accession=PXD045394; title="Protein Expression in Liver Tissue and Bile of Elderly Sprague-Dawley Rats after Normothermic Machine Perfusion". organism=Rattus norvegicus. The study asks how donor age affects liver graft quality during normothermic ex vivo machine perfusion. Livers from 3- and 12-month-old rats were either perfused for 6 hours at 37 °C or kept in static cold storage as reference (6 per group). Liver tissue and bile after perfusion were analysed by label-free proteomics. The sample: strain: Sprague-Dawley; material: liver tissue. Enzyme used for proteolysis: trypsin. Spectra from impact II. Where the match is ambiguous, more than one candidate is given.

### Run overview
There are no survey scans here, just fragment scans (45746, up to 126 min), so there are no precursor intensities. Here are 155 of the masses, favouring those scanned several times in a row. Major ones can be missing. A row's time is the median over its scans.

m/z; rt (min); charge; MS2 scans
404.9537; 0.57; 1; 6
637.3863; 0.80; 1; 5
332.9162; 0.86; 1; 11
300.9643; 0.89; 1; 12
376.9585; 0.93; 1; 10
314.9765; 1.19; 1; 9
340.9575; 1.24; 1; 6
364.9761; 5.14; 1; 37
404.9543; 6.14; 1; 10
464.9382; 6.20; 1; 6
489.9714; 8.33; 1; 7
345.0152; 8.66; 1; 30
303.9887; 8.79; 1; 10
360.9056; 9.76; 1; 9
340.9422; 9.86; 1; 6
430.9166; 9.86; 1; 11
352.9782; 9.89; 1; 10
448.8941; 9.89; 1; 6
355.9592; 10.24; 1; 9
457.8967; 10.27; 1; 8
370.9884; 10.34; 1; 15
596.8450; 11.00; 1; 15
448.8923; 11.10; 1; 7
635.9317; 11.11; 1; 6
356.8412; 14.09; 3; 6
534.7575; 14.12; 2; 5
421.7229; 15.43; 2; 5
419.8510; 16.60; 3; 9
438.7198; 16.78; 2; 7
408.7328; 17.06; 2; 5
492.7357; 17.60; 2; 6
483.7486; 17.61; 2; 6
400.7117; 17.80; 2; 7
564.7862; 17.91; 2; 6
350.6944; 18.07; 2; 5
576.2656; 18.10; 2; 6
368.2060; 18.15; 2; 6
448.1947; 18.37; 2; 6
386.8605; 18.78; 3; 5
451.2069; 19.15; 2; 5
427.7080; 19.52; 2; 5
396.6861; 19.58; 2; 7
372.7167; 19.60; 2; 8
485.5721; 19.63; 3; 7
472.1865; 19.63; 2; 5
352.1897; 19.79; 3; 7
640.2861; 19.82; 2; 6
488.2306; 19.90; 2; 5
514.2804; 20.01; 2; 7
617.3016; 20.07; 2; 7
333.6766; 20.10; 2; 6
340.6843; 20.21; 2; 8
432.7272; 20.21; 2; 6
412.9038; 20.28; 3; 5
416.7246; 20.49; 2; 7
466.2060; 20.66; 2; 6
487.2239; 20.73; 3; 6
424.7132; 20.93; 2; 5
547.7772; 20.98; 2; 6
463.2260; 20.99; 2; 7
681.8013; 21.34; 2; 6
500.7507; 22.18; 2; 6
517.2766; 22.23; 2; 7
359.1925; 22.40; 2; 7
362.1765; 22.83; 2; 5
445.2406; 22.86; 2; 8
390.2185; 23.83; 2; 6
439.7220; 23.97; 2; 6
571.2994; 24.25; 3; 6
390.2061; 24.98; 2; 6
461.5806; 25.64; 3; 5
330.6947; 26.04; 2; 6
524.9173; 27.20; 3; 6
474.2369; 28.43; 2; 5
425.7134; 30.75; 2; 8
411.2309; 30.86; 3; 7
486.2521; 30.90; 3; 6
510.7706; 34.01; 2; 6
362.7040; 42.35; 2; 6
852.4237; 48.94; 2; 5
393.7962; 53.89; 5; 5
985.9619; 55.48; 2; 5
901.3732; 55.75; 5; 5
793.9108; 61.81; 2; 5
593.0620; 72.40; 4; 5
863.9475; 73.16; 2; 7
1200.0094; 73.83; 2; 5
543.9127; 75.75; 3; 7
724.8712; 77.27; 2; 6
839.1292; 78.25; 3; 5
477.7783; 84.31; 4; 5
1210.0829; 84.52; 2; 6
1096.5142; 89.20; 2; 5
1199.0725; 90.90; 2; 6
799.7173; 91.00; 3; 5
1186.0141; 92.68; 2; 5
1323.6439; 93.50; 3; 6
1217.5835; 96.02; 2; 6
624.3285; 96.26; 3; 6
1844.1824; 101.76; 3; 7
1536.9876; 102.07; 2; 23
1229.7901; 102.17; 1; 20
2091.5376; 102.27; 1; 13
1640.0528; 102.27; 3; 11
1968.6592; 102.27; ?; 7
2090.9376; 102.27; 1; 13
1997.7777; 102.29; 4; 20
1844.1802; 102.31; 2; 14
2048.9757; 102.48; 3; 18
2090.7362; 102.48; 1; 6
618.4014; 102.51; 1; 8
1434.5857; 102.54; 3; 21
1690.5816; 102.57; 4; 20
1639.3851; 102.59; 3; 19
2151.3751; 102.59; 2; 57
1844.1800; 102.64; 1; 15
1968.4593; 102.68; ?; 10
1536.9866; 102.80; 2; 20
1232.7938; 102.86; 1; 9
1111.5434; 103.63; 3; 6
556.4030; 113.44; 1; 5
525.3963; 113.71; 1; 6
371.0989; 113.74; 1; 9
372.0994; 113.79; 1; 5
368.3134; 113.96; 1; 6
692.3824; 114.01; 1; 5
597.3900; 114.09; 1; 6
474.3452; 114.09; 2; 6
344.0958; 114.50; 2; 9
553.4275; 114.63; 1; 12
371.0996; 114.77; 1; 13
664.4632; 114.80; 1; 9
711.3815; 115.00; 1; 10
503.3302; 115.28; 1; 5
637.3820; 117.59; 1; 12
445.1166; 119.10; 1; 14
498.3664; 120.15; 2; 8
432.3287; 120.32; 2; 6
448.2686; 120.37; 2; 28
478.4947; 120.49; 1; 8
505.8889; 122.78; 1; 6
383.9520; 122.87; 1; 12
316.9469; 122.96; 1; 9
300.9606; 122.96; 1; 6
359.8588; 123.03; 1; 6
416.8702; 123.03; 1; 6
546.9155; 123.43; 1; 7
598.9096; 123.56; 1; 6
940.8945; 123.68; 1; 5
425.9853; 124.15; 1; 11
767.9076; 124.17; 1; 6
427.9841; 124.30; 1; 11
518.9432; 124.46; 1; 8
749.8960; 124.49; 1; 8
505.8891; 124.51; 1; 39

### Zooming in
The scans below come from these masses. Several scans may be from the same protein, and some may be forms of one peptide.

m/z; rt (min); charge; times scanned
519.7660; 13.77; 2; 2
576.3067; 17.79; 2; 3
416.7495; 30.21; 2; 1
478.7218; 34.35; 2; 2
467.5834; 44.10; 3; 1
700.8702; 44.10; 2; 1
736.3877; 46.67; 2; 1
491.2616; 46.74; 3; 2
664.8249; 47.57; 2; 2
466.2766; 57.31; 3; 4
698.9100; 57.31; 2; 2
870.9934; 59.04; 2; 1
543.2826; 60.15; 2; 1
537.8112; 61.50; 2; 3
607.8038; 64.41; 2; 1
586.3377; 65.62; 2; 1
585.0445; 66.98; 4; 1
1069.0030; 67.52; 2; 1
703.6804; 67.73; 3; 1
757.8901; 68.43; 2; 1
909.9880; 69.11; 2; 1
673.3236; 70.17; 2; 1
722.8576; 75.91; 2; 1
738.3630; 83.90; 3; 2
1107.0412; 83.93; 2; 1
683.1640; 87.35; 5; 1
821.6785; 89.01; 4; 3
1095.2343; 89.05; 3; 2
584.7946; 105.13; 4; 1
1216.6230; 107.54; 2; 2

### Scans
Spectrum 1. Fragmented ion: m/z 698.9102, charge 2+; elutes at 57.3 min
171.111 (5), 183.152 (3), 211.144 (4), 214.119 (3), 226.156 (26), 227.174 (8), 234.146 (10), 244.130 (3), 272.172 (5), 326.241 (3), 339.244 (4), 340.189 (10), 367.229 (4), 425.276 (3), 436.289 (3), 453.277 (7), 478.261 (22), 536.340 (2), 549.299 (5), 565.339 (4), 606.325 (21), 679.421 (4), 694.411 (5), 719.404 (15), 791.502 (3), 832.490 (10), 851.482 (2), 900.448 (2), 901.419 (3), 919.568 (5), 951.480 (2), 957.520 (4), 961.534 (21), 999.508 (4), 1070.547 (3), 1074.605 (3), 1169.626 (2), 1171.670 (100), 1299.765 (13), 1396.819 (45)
ID: PKPIEIIGAPFSK (0.99)
From: Arginase-1 (Arg1, P07824)
Peaks accounted for:
171.111: int. IG
211.144: int. PI
226.156: b2
227.174: int. II
234.146: y2
340.189: int. PIE
436.289: b4
478.261: y4
549.299: y5
565.339: b5
606.325: y6
719.404: y7
791.502: b7
832.490: y8
919.568: b9
961.534: y9
1074.605: y10
1171.670: y11
1299.765: y12
1396.819: precursor

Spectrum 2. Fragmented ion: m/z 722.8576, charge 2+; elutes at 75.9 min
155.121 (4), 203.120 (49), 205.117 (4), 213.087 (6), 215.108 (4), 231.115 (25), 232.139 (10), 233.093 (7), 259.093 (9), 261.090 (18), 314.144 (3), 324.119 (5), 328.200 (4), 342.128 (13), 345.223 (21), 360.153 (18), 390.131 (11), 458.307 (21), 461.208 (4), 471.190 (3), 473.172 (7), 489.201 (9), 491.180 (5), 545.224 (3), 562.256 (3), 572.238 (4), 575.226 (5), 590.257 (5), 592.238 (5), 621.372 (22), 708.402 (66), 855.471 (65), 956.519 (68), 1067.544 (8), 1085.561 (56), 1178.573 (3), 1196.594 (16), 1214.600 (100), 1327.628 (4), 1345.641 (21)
ID: VMEETFSYLLGR (0.99)
From: Arginase-1 (Arg1, P07824)
Peaks accounted for:
203.120: a2
231.115: b2
232.139: y2
233.093: int. ME-28
259.093: int. EE
261.090: int. ME
328.200: y3-17
345.223: y3
390.131: int. MEE
458.307: y4
461.208: a4
471.190: b4-18
489.201: b4
491.180: int. MEET
572.238: b5-18
621.372: y5
708.402: y6
855.471: y7
956.519: y8
1067.544: y9-18
1085.561: y9
1196.594: y10-18
1214.600: y10
1327.628: y11-18
1345.641: y11

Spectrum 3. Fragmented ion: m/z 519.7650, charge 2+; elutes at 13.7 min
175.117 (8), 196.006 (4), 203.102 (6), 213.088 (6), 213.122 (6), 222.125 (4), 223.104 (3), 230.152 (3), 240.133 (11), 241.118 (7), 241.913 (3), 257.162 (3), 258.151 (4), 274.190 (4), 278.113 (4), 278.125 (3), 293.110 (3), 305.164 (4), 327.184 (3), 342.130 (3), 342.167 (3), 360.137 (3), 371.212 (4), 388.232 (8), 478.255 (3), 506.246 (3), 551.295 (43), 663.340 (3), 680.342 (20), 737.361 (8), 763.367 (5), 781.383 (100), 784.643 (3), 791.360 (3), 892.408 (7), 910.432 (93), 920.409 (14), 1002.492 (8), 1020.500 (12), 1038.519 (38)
ID: KETEYNVR (0.99)
From: Arginase-1 (Arg1, P07824)
Peaks accounted for:
175.117: y1
230.152: a2
240.133: b2-18
241.118: b2-17
257.162: y2-17
274.190: y2
278.113: int. YN
342.167: b3-17
388.232: y3
551.295: y4
680.342: y5
763.367: y6-18
781.383: y6
892.408: y7-18
910.432: y7
1038.519: precursor

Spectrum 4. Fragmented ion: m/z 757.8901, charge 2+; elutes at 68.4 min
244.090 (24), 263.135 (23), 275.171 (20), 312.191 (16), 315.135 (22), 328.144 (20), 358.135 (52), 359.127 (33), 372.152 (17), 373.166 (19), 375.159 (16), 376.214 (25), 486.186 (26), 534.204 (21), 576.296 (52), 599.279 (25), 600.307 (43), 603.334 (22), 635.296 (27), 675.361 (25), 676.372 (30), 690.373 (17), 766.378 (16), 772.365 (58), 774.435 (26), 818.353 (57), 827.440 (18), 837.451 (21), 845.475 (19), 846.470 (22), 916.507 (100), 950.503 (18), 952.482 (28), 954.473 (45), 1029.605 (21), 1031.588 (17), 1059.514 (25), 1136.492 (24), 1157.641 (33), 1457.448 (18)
ID: [Carbamyl]-ANEQLAAVVAETQK (0.85); alternatively anything else (0.15)
From: Arginase-1 (Arg1, P07824)
Peaks accounted for:
275.171: y2
358.135: b3
372.152: int. NEQ
376.214: y3
486.186: b4
576.296: y5
599.279: b5
675.361: y6
774.435: y7
845.475: y8
916.507: y9
1029.605: y10
1157.641: y11

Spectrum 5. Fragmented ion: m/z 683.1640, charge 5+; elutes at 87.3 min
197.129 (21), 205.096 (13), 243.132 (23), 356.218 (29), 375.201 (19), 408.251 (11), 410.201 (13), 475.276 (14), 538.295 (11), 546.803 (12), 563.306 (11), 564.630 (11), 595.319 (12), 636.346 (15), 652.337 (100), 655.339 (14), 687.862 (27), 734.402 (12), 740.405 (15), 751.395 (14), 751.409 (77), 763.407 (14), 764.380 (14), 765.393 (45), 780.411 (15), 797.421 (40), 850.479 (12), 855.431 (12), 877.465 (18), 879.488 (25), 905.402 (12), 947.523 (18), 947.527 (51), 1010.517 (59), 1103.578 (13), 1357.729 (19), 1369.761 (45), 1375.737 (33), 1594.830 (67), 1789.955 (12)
ID: KRPIHLSFDVDGLDPVFTPATGTPVVGGLSYR (0.90)
From: Arginase-1 (Arg1, P07824)
Peaks accounted for:
197.129: int. PV
408.251: b7-17(2+)
538.295: y4
595.319: y5
652.337: y6
687.862: y14(2+)
751.409: y7
797.421: b14(2+)
850.479: y8
947.527: y9
1010.517: b18-18(2+)
1103.578: b20(2+)
1789.955: b16

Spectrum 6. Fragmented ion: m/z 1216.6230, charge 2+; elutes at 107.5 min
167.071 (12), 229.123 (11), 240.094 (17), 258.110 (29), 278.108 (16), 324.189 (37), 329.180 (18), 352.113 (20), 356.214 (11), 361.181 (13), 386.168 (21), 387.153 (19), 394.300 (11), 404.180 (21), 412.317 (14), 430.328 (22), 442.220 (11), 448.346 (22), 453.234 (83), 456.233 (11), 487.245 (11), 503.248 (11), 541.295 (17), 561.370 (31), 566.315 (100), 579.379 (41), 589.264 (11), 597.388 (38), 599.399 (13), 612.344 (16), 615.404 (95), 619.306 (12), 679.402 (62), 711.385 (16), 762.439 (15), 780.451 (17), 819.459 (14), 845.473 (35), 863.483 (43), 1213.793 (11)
ID: [Gln->pyro-Glu]-QIVEILTTYASAVGIGTTQVQQE (0.90)
From: MICOS complex subunit MIC60 (Immt, A0A8I6A9C1)
Peaks accounted for:
258.110: y2-18
324.189: b3
329.180: int. TQV
386.168: y3-18
387.153: y3-17
404.180: y3
453.234: b4
503.248: y4
566.315: b5
679.402: b6
762.439: b7-18
780.451: b7
863.483: b8-18

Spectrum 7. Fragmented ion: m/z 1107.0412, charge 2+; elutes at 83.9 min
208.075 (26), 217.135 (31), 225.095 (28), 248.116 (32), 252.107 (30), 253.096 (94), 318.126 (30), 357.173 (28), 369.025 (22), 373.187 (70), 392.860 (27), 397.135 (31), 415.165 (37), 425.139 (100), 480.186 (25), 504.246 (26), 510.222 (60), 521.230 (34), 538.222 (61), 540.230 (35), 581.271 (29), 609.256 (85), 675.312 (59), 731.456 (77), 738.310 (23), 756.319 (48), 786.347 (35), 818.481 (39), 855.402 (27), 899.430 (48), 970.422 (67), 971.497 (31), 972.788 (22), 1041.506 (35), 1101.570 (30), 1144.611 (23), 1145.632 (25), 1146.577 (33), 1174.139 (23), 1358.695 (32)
ID: DHGDLAFVDVPNDSPFQIVK (0.99)
From: Arginase-1 (Arg1, P07824)
Peaks accounted for:
225.095: a2
253.096: b2
373.187: int. PFQ
425.139: b4
538.222: b5
581.271: a6
609.256: b6
731.456: y6
738.310: b7-18
756.319: b7
818.481: y7
855.402: b8
970.422: b9
1144.611: y10
1358.695: y12

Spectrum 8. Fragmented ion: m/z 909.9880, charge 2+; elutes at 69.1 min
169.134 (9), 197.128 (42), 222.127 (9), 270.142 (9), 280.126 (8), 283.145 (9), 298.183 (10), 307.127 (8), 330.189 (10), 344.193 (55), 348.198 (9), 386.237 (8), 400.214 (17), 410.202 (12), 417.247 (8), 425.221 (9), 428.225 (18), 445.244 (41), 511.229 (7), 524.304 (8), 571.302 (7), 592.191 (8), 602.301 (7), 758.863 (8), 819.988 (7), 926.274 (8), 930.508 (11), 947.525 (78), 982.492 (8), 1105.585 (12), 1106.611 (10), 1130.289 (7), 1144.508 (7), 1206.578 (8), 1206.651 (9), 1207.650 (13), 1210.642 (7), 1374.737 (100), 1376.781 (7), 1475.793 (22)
ID: PVFTPATGTPVVGGLSYR (0.90)
From: Arginase-1 (Arg1, P07824)
Peaks accounted for:
169.134: a2
197.128: b2
344.193: b3
417.247: a4
425.221: y3
445.244: b4
930.508: y9-17
947.525: y9
1105.585: y11
1206.651: y12
1207.650: y12 13C
1374.737: y14
1376.781: b15-18
1475.793: y15

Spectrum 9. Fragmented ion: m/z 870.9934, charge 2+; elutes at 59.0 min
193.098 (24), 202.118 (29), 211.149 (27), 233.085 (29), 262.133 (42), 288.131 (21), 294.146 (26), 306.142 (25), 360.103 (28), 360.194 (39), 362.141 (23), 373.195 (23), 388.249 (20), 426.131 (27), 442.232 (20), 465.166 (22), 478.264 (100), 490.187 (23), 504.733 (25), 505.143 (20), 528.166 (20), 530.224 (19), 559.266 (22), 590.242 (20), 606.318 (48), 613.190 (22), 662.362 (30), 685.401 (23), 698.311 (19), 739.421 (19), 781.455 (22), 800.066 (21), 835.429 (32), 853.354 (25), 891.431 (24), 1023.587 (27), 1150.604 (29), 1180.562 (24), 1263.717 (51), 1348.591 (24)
Relative to scan 1, the neutral mass is about 344.17 Da heavier. The peaks in common include scan 1's y4 and y6. Shifted by that mass: scan 1's b9 to 1263.717 (b12 here).
ID: [Acetyl]-SSKPKPIEIIGAPFSK (0.60); alternatively anything else (0.40)
From: Arginase-1 (Arg1, P07824), if the peptide is right
Peaks accounted for:
442.232: b4
478.264: y4
606.318: y6
1263.717: b12

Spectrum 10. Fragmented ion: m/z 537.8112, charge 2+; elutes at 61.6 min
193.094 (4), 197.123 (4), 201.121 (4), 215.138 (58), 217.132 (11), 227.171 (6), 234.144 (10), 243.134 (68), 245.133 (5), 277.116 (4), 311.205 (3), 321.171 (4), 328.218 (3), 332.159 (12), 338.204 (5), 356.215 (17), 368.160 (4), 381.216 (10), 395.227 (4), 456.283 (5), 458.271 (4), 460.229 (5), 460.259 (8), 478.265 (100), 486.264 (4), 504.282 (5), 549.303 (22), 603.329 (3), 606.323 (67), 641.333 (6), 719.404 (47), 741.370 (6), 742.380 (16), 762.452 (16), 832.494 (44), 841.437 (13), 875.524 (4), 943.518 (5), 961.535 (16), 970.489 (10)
Against scan 1, this peptide measures about 322.20 Da lighter. Shared peaks include scan 1's y2, y4, y5, y6, y7, y8 and y9. Moved by the same mass: scan 1's b5 to 243.134 (b2 here).
ID: IEIIGAPFSK (0.99)
From: Arginase-1 (Arg1, P07824)
Peaks accounted for:
215.138: a2
234.144: y2
243.134: b2
328.218: a3
332.159: int. PFS
338.204: b3-18
356.215: b3
381.216: y3
460.259: y4-18
478.265: y4
549.303: y5
606.323: y6
719.404: y7
832.494: y8
943.518: y9-18
961.535: y9

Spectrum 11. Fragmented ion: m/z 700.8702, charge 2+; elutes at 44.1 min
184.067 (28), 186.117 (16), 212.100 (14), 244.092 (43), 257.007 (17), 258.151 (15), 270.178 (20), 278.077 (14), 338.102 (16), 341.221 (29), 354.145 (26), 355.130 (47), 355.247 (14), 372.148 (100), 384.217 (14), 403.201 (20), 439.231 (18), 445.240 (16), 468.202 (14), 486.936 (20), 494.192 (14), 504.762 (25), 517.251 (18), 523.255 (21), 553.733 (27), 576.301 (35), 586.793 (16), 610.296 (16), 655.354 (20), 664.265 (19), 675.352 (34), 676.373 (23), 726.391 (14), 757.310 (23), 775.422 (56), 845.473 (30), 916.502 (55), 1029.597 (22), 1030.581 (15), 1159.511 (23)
Relative to scan 4, the neutral mass is about 114.04 Da lighter. Shared peaks include that scan's y5, y8, y9 and y10. Shifted by that mass: that scan's b3 to 244.092 (b2 here), b4 to 372.148 (b3 here).
ID: NEQLAAVVAETQK (0.99)
From: Arginase-1 (Arg1, P07824)
Peaks accounted for:
244.092: b2
341.221: int. AAVV
354.145: b3-18
355.130: b3-17
372.148: b3
468.202: b4-17
576.301: y5
726.391: b7
845.473: y8
916.502: y9
1029.597: y10

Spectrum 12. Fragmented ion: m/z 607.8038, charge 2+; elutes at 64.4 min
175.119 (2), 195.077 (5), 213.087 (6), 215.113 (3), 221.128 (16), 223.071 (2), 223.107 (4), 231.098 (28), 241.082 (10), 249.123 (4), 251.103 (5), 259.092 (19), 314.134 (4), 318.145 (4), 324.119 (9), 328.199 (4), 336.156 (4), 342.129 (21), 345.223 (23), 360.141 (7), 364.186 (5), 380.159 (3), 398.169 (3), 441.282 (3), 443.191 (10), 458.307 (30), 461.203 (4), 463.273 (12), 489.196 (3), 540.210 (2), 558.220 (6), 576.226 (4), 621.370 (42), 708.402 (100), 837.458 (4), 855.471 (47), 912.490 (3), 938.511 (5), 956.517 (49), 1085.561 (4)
Compared with scan 2, this peptide measures about 230.11 Da lighter. Recurring here: scan 2's y3, y4, y5, y6, y7, y8 and y9. Shifted by that mass: that scan's b4 to 259.092 (b2 here).
ID: EETFSYLLGR (0.99)
From: Arginase-1 (Arg1, P07824)
Peaks accounted for:
175.119: y1
215.113: y2-17
221.128: int. TF-28
223.107: int. SY-28
231.098: a2
241.082: b2-18
249.123: int. TF
251.103: int. SY
259.092: b2
318.145: int. TFS-18
328.199: y3-17
336.156: int. TFS
342.129: b3-18
345.223: y3
360.141: b3
364.186: int. SYL
380.159: int. FSY-18
398.169: int. FSY
441.282: y4-17
458.307: y4
489.196: b4-18
576.226: b5-18
621.370: y5
708.402: y6
837.458: y7-18
855.471: y7
938.511: y8-18
956.517: y8
1085.561: y9

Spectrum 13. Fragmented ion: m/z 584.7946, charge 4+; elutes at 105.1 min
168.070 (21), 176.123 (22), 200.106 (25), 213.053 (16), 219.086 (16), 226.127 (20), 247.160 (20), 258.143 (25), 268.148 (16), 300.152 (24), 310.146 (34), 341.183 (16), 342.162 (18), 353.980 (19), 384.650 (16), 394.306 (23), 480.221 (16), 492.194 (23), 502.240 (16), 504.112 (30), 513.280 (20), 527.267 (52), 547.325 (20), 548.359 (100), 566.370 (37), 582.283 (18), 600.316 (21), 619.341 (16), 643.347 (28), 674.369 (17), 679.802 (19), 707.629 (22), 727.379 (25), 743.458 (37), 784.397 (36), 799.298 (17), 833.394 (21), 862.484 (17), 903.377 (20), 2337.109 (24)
ID: NGTISVVLGGDHSMAIGSISGHAR (0.60); alternatively anything else (0.40)
From: Arginase-1 (Arg1, P07824), if the peptide is right
Peaks accounted for:
527.267: y5
727.379: y7
784.397: y8
833.394: y17(2+)

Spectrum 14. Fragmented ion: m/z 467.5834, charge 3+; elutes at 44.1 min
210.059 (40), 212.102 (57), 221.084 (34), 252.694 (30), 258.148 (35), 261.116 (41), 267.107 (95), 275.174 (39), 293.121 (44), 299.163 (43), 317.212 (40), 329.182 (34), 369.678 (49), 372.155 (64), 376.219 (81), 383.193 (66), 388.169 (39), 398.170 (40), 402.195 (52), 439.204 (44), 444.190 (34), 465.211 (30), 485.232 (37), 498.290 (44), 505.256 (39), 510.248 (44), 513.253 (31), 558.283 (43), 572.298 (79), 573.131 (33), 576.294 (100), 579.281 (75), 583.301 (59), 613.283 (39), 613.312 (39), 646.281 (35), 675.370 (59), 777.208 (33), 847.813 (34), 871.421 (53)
Compared with scan 4, this peptide measures about 114.04 Da lighter. Recurring here: that scan's y2, y3, y5 and y6. Shifted by that mass: scan 4's b4 to 372.155 (b3 here), b5 to 485.232 (b4 here).
ID: NEQLAAVVAETQK (0.99)
From: Arginase-1 (Arg1, P07824)
Peaks accounted for:
258.148: y2-17
275.174: y2
329.182: y6-18(2+)
372.155: b3
376.219: y3
485.232: b4
505.256: y4
558.283: y5-18
576.294: y5
675.370: y6

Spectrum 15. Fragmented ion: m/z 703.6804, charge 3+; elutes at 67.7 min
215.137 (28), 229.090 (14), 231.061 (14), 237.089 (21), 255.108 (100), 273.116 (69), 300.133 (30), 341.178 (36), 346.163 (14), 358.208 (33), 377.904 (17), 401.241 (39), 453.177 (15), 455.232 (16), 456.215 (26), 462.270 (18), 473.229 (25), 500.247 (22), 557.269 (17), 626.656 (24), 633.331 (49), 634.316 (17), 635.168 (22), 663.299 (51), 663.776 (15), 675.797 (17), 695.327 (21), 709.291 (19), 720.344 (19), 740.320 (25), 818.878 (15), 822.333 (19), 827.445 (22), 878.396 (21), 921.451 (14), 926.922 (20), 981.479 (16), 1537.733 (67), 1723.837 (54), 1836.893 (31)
ID: NGTISVVLGGDHSMAIGSISGH (0.90)
From: Arginase-1 (Arg1, P07824)
Peaks accounted for:
215.137: int. TI
255.108: b3-18
273.116: b3
300.133: y3
401.241: int. TISV
455.232: b5-18
456.215: b5-17
473.229: b5
500.247: y5
557.269: y6
663.299: y14(2+)
720.344: b15(2+)
1537.733: y16
1723.837: y18
1836.893: y19

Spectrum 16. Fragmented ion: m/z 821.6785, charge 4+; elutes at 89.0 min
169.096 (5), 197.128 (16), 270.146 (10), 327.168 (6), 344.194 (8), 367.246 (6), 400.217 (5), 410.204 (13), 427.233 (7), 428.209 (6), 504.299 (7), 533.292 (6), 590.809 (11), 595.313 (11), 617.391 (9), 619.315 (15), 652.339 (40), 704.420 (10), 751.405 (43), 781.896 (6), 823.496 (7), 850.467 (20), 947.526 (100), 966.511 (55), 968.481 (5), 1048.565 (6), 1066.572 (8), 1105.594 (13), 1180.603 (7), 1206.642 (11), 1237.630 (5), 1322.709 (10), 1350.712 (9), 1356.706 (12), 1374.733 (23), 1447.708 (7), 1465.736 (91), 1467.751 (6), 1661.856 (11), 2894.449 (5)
Relative to scan 5, the neutral mass is about 128.10 Da lighter. Recurring here: that scan's y5, y6, y7, y8 and y9. Shifted by that mass: that scan's b16 to 1661.856 (b15 here).
ID: RPIHLSFDVDGLDPVFTPATGTPVVGGLSYR (0.99)
From: Arginase-1 (Arg1, P07824)
Peaks accounted for:
169.096: int. PA
197.128: int. PV
344.194: b6-17(2+)
367.246: b3
428.209: int. PATGT
504.299: b4
533.292: b9(2+)
590.809: b10(2+)
595.313: y5
617.391: b5
619.315: b11(2+)
652.339: y6
704.420: b6
751.405: y7
781.896: b14(2+)
850.467: y8
947.526: y9
966.511: b8
1048.565: y10
1105.594: y11
1180.603: b10
1206.642: y12
1237.630: b11
1322.709: a12
1350.712: b12
1356.706: y14-18
1374.733: y14
1447.708: b13-18
1465.736: b13
1661.856: b15

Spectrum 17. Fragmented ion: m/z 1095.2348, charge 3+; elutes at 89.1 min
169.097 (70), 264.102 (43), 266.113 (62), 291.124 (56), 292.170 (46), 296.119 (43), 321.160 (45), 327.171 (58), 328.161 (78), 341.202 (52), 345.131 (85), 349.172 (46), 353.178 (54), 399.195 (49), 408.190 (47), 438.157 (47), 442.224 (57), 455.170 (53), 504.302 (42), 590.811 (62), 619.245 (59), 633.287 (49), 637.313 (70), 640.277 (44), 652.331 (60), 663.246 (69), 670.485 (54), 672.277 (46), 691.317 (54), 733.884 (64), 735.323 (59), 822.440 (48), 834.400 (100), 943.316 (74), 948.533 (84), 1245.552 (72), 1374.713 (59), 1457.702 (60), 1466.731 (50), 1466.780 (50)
Same neutral mass as scan 16, at another charge and at about the same time. Recurring here: scan 16's b4, b10(2+), y6 and y14.
ID: RPIHLSFDVDGLDPVFTPATGTPVVGGLSYR (0.60); alternatively anything else (0.40)
From: Arginase-1 (Arg1, P07824), if the peptide is right
Peaks accounted for:
321.160: y2-17
408.190: y3-17
504.302: b4
590.811: b10(2+)
652.331: y6
822.440: b15-18(2+)
1374.713: y14

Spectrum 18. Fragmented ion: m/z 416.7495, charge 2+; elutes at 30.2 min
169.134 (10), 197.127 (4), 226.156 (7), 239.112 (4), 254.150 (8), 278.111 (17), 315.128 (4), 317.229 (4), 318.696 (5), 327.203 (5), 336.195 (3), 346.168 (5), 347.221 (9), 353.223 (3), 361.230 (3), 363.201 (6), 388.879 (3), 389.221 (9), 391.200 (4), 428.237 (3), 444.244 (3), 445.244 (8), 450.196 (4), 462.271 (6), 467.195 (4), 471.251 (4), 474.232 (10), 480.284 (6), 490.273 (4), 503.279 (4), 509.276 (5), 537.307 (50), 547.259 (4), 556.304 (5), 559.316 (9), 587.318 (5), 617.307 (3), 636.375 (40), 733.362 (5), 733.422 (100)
ID: VPVGYGIK (0.90)
From: Elongation factor 1-beta (Eef1b2, A6IPG1)
Peaks accounted for:
169.134: a2
197.127: b2
254.150: int. PVG
318.696: y6(2+)
353.223: b4
391.200: int. GYGI
462.271: y4-18
480.284: y4
537.307: y5
587.318: int. PVGYGI
636.375: y6
733.422: y7

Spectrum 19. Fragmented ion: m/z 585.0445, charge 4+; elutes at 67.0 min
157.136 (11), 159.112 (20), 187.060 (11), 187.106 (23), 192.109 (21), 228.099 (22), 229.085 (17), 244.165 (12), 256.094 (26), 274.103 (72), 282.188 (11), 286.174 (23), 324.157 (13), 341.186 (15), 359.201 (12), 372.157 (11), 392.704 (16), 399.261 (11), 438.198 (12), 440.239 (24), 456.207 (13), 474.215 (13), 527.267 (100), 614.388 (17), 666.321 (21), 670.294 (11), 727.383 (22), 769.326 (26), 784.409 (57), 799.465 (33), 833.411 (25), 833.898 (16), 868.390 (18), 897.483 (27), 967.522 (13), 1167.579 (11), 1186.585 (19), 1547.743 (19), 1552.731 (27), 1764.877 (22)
ID: N[Deamidated]GTISVVLGGDHSMAIGSISGHAR (0.95)
From: Arginase-1 (Arg1, P07824)
Peaks accounted for:
159.112: int. SV-28
187.106: int. SV
192.109: y3(2+)
256.094: b3-18
274.103: b3
286.174: int. SVV
392.704: y8(2+)
399.261: int. ISVV
440.239: y4
456.207: b5-18
474.215: b5
527.267: y5
727.383: y7
784.409: y8
833.411: y17(2+)
897.483: y9
1186.585: y12
1552.731: y16
1764.877: y18

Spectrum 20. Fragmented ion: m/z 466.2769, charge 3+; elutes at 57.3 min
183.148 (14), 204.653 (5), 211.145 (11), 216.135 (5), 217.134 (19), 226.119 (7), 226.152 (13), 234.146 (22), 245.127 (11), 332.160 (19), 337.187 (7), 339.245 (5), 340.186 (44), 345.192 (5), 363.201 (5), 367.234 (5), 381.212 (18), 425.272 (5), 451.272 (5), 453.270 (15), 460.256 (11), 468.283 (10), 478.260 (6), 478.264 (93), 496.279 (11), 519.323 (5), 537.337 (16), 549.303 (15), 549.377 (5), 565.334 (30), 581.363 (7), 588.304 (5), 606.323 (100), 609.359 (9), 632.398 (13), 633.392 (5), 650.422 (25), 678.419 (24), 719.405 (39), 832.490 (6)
Same neutral mass as scan 1, at another charge and at about the same time. The peaks in common include that scan's b2, b5, y2, y4, y5, y6, y7 and y8.
ID: PKPIEIIGAPFSK (0.99)
From: Arginase-1 (Arg1, P07824)
Peaks accounted for:
183.148: int. PI-28
211.145: int. PI
216.135: y2-18
217.134: int. PF-28
226.119: int. GAP
226.152: b2
234.146: y2
245.127: int. PF
332.160: int. PFS
340.186: int. PIE
363.201: y3-18
381.212: y3
451.272: b9-18(2+)
453.270: int. PIEI
460.256: y4-18
468.283: int. KPIE
478.264: y4
537.337: a5
549.303: y5
565.334: b5
588.304: y6-18
606.323: y6
650.422: a6
678.419: b6
719.405: y7
832.490: y8

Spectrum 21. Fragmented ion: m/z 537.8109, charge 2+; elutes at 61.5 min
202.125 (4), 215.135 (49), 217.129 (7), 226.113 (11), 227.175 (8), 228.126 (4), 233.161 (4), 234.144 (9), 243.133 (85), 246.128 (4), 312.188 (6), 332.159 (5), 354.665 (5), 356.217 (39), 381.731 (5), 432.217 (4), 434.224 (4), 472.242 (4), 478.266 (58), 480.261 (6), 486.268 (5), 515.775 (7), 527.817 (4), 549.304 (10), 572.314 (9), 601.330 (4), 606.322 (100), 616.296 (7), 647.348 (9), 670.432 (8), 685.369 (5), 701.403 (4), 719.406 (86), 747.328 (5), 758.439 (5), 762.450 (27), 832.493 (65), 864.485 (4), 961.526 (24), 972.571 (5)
The same precursor as scan 10 and at about the same time. The peaks in common include that scan's b3, y2, y4, y5, y6, y7, y8 and y9.
ID: IEIIGAPFSK (0.99)
From: Arginase-1 (Arg1, P07824)
Peaks accounted for:
215.135: a2
227.175: int. II
234.144: y2
243.133: b2
332.159: int. PFS
356.217: b3
478.266: y4
549.304: y5
606.322: y6
701.403: y7-18
719.406: y7
832.493: y8
961.526: y9

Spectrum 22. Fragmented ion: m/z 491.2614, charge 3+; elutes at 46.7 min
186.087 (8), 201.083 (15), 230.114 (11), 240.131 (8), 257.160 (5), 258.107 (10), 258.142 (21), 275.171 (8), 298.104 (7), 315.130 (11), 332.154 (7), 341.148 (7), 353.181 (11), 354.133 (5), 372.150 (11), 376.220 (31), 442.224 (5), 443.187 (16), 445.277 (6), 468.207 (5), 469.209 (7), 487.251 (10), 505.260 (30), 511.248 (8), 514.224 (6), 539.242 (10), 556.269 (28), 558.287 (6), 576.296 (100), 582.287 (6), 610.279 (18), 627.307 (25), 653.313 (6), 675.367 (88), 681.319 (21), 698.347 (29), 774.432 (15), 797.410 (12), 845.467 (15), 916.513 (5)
Compared with scan 4, this peptide measures about 43.00 Da lighter. Recurring here: that scan's y2, y3, y5, y6, y7, y8 and y9. Moved by the same mass: that scan's b3 to 315.130, b4 to 443.187, b5 to 556.269.
ID: ANEQLAAVVAETQK (0.99)
From: Arginase-1 (Arg1, P07824)
Peaks accounted for:
186.087: b2
230.114: int. TQ
257.160: y2-18
258.107: int. EQ
258.142: y2-17
275.171: y2
298.104: b3-17
315.130: b3
372.150: int. NEQ
376.220: y3
443.187: b4
487.251: y4-18
505.260: y4
539.242: b5-17
556.269: b5
558.287: y5-18
576.296: y5
610.279: b6-17
627.307: b6
675.367: y6
681.319: b7-17
698.347: b7
774.432: y7
797.410: b8
845.467: y8
916.513: y9

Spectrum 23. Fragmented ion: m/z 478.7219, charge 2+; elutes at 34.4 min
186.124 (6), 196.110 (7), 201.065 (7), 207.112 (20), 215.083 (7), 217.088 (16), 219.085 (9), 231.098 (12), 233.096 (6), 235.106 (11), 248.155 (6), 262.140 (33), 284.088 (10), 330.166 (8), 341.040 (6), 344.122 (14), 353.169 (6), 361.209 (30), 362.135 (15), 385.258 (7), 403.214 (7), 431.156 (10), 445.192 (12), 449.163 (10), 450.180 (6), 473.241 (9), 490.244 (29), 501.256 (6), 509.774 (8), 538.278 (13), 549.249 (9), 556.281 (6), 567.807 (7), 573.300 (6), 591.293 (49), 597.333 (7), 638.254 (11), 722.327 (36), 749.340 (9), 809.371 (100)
ID: FSMTEVDK (0.99)
From: Arginase-1 (Arg1, P07824)
Peaks accounted for:
207.112: a2
215.083: int. MT-18
231.098: int. TE
233.096: int. MT
235.106: b2
262.140: y2
330.166: int. TEV
361.209: y3
362.135: int. MTE
445.192: int. TEVD
490.244: y4
591.293: y5
722.327: y6
809.371: y7

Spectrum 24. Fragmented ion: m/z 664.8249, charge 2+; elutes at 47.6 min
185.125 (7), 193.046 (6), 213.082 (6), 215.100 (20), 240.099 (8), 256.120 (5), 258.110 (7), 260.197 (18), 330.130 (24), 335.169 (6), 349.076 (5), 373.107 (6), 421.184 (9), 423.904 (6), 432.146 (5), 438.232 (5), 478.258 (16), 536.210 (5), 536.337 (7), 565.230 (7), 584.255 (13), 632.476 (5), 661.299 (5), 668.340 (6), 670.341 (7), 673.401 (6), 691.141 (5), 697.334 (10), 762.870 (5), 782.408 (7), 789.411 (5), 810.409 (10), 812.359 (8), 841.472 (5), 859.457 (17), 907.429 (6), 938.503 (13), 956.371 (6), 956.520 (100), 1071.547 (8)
ID: [Carbamyl]-DVDPGEHYIIK (0.85); alternatively anything else (0.15)
From: Arginase-1 (Arg1, P07824)
Peaks accounted for:
215.100: int. VD
240.099: b2-18
258.110: b2
260.197: y2
421.184: int. PGEH
536.337: y4
673.401: y5
697.334: int. PGEHYI
859.457: y7
938.503: y8-18
956.371: b8
956.520: y8
1071.547: y9

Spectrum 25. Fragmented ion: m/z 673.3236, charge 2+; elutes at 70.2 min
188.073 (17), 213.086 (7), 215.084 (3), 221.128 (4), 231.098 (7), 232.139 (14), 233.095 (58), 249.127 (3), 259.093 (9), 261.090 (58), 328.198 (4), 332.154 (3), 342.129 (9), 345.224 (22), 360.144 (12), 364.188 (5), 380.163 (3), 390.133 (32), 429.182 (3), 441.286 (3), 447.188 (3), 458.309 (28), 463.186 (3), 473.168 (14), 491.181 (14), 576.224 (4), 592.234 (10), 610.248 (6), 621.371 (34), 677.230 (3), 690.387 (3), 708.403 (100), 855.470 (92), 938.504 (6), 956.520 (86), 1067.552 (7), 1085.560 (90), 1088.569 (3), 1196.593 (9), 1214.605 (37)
Relative to scan 2, this peptide measures about 99.07 Da lighter. Recurring here: that scan's y3, y4, y5, y6, y7, y8, y9 and y10. Moved by the same mass: scan 2's b4 to 390.133 (b3 here).
ID: MEETFSYLLGR (0.99)
From: Arginase-1 (Arg1, P07824)
Peaks accounted for:
213.086: int. ET-18
231.098: int. ET
232.139: y2
233.095: a2
259.093: int. EE
261.090: b2
328.198: y3-17
345.224: y3
364.188: int. SYL
390.133: b3
441.286: y4-17
458.309: y4
463.186: a4
473.168: b4-18
491.181: b4
621.371: y5
690.387: y6-18
708.403: y6
855.470: y7
938.504: y8-18
956.520: y8
1067.552: y9-18
1085.560: y9
1196.593: y10-18
1214.605: y10

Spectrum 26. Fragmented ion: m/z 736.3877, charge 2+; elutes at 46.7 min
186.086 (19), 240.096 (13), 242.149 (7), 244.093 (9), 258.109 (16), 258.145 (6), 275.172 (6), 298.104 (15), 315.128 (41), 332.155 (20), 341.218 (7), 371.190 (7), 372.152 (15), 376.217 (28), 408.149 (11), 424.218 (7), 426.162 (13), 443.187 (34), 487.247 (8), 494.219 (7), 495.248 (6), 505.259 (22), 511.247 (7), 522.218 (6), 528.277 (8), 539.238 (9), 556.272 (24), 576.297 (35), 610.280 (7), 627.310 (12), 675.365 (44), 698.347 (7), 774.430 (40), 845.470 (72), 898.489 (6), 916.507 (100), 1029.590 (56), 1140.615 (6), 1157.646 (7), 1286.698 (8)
Same neutral mass as scan 22, in a different charge state and at about the same time. Shared peaks include that scan's y2, y3, y4, y5, y6, y7, y8 and y9.
ID: ANEQLAAVVAETQK (0.99)
From: Arginase-1 (Arg1, P07824)
Peaks accounted for:
186.086: b2
240.096: int. EQ-18
242.149: int. QL
244.093: int. NE
258.109: int. EQ
258.145: y2-17
275.172: y2
298.104: b3-17
315.128: b3
341.218: int. AAVV
371.190: int. EQL
372.152: int. NEQ
376.217: y3
426.162: b4-17
443.187: b4
487.247: y4-18
505.259: y4
528.277: a5
539.238: b5-17
556.272: b5
576.297: y5
610.280: b6-17
627.310: b6
675.365: y6
698.347: b7
774.430: y7
845.470: y8
898.489: y9-18
916.507: y9
1029.590: y10
1140.615: y11-17
1157.646: y11
1286.698: y12

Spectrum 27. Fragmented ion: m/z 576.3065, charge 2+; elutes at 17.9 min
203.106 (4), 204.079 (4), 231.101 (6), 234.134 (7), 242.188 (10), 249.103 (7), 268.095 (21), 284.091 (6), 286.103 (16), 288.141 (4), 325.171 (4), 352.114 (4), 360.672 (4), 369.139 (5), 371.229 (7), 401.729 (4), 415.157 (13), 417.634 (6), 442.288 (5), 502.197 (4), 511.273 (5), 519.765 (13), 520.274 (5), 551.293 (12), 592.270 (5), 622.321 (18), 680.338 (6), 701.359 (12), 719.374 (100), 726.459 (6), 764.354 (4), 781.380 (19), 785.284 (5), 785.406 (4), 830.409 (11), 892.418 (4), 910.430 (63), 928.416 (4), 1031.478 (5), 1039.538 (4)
Against scan 3, the neutral mass is about 113.08 Da heavier. The peaks in common include that scan's y4, y5, y6 and y7.
ID: LKETEYNVR (0.99)
From: Arginase-1 (Arg1, P07824)
Peaks accounted for:
242.188: b2
371.229: b3
519.765: y8(2+)
551.293: y4
680.338: y5
764.354: y6-17
781.380: y6
892.418: y7-18
910.430: y7

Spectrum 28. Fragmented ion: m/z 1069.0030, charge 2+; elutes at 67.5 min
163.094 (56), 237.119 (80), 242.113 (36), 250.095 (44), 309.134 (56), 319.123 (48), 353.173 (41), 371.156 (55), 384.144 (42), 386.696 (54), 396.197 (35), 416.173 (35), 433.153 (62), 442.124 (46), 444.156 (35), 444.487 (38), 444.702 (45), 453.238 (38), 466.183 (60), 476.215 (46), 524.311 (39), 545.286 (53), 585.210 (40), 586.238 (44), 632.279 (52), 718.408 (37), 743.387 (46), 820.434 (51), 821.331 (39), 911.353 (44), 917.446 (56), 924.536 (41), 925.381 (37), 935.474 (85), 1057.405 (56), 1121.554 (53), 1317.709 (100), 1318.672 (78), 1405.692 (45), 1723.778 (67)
ID: TAQDSETSPVWDLGSSSLTR (0.60); alternatively anything else (0.40)
From: Protein transport protein sec16 (Sec16a, A0A8I5ZTA3), if the peptide is right
Peaks accounted for:
416.173: b4
935.474: y9
1121.554: y10

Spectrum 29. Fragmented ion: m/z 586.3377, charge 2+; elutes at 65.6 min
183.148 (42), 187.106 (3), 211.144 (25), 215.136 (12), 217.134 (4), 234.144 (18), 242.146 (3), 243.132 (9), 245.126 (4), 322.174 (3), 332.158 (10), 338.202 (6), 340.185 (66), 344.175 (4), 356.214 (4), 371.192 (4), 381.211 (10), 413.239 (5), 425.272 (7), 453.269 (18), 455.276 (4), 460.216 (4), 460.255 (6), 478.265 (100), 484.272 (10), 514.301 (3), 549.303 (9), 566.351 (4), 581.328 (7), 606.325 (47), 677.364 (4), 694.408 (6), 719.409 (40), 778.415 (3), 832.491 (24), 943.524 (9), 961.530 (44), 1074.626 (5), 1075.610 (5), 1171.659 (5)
Against scan 10, this peptide measures about 97.05 Da heavier. Shared peaks include scan 10's y2, y3, y4, y5, y6, y7, y8 and y9. Moved by the same mass: scan 10's b2 to 340.185 (b3 here), b3 to 453.269 (b4 here).
ID: PIEIIGAPFSK (0.99)
From: Arginase-1 (Arg1, P07824)
Peaks accounted for:
183.148: a2
211.144: b2
215.136: int. IE-28
217.134: int. PF-28
234.144: y2
243.132: int. IE
245.126: int. PF
322.174: b3-18
332.158: int. PFS
340.185: b3
356.214: int. IEI
381.211: y3
413.239: int. EIIG
425.272: a4
453.269: b4
460.255: y4-18
478.265: y4
549.303: y5
566.351: b5
606.325: y6
694.408: b7
719.409: y7
832.491: y8
943.524: y9-18
961.530: y9
1074.626: y10

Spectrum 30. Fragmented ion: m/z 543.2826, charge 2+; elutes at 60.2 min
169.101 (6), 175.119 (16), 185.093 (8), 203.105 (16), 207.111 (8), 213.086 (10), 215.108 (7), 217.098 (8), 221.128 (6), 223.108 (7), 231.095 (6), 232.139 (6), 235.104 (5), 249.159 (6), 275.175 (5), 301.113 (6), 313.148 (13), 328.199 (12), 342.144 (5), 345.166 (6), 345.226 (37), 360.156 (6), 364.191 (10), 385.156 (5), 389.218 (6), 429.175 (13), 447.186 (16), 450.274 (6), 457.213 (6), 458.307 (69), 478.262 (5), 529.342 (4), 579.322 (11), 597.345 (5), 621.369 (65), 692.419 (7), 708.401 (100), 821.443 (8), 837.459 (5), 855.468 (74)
Against scan 12, the neutral mass is about 129.04 Da lighter. The peaks in common include scan 12's y1, y3, y4, y5, y6 and y7. Shifted by that mass: that scan's b3 to 231.095 (b2 here).
ID: ETFSYLLGR (0.99)
From: Arginase-1 (Arg1, P07824)
Peaks accounted for:
175.119: y1
213.086: b2-18
231.095: b2
232.139: y2
328.199: y3-17
345.226: y3
360.156: b3-18
447.186: b4-18
458.307: y4
621.369: y5
708.401: y6
837.459: y7-18
855.468: y7

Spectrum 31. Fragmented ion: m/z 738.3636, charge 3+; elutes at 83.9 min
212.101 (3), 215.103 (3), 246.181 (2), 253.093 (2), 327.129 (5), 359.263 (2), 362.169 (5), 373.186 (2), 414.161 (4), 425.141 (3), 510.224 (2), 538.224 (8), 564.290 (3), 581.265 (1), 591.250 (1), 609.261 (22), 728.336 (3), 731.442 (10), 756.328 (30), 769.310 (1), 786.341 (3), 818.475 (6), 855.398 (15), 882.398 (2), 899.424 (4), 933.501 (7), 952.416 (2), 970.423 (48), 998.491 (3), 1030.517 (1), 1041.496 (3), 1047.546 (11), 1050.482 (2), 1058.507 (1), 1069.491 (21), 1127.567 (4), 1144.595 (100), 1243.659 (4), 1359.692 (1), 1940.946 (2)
The same neutral mass as scan 7, in a different charge state and at about the same time. Recurring here: scan 7's b5, b6, b7, b8, b9, y6, y7 and y10.
ID: DHGDLAFVDVPNDSPFQIVK (0.99)
From: Arginase-1 (Arg1, P07824)
Peaks accounted for:
212.101: int. PN
215.103: int. VD
246.181: y2
253.093: b2
327.129: int. PND
359.263: y3
362.169: int. FVD
373.186: int. PFQ
414.161: int. PNDS
425.141: b4
538.224: b5
564.290: y10-17(2+)
581.265: a6
591.250: b6-18
609.261: b6
728.336: a7
731.442: y6
756.328: b7
818.475: y7
855.398: b8
933.501: y8
952.416: b9-18
970.423: b9
1030.517: y9-17
1041.496: a10
1047.546: y9
1069.491: b10
1127.567: y10-17
1144.595: y10
1243.659: y11

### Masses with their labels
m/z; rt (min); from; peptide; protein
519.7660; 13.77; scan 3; KETEYNVR; Arg1
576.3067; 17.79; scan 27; LKETEYNVR; Arg1
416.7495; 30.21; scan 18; VPVGYGIK; Eef1b2
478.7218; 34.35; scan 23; FSMTEVDK; Arg1
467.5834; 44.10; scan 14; NEQLAAVVAETQK; Arg1
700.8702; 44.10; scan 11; NEQLAAVVAETQK; Arg1
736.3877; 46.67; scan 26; ANEQLAAVVAETQK; Arg1
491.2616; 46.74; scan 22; ANEQLAAVVAETQK; Arg1
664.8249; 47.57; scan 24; [Carbamyl]-DVDPGEHYIIK; Arg1
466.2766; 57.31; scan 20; PKPIEIIGAPFSK; Arg1
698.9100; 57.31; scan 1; PKPIEIIGAPFSK; Arg1
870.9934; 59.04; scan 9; [Acetyl]-SSKPKPIEIIGAPFSK (uncertain); Arg1, if the peptide is right
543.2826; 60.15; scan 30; ETFSYLLGR; Arg1
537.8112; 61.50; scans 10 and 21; IEIIGAPFSK; Arg1
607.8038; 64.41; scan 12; EETFSYLLGR; Arg1
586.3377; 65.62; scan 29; PIEIIGAPFSK; Arg1
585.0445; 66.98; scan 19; N[Deamidated]GTISVVLGGDHSMAIGSISGHAR; Arg1
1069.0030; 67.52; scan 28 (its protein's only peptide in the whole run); TAQDSETSPVWDLGSSSLTR (uncertain); Sec16a, if the peptide is right (rests on one peptide)
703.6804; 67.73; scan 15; NGTISVVLGGDHSMAIGSISGH; Arg1
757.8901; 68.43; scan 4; [Carbamyl]-ANEQLAAVVAETQK; Arg1
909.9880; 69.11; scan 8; PVFTPATGTPVVGGLSYR; Arg1
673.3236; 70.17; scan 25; MEETFSYLLGR; Arg1
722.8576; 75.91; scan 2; VMEETFSYLLGR; Arg1
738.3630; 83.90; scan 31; DHGDLAFVDVPNDSPFQIVK; Arg1
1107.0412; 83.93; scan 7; DHGDLAFVDVPNDSPFQIVK; Arg1
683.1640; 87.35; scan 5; KRPIHLSFDVDGLDPVFTPATGTPVVGGLSYR; Arg1
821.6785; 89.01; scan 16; RPIHLSFDVDGLDPVFTPATGTPVVGGLSYR; Arg1
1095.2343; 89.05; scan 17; RPIHLSFDVDGLDPVFTPATGTPVVGGLSYR (uncertain); Arg1, if the peptide is right
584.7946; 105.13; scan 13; NGTISVVLGGDHSMAIGSISGHAR (uncertain); Arg1, if the peptide is right
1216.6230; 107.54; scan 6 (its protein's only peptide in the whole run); [Gln->pyro-Glu]-QIVEILTTYASAVGIGTTQVQQE; Immt (rests on one peptide)

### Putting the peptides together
- Scans 1, 2, 3, 4, 5, 7, 8, 10, 11, 12, 14, 15, 16, 19, 20, 21, 22, 23, 24, 25, 26, 27, 29, 30 and 31: 19 peptides of Arginase-1 (Arg1, P07824). These scans cover residues 5-17, 40-68, 76-113, 181-191, 198-205, 211-222 and 224-255 of its 323 residues. Scans 9, 13 and 17 may belong here too.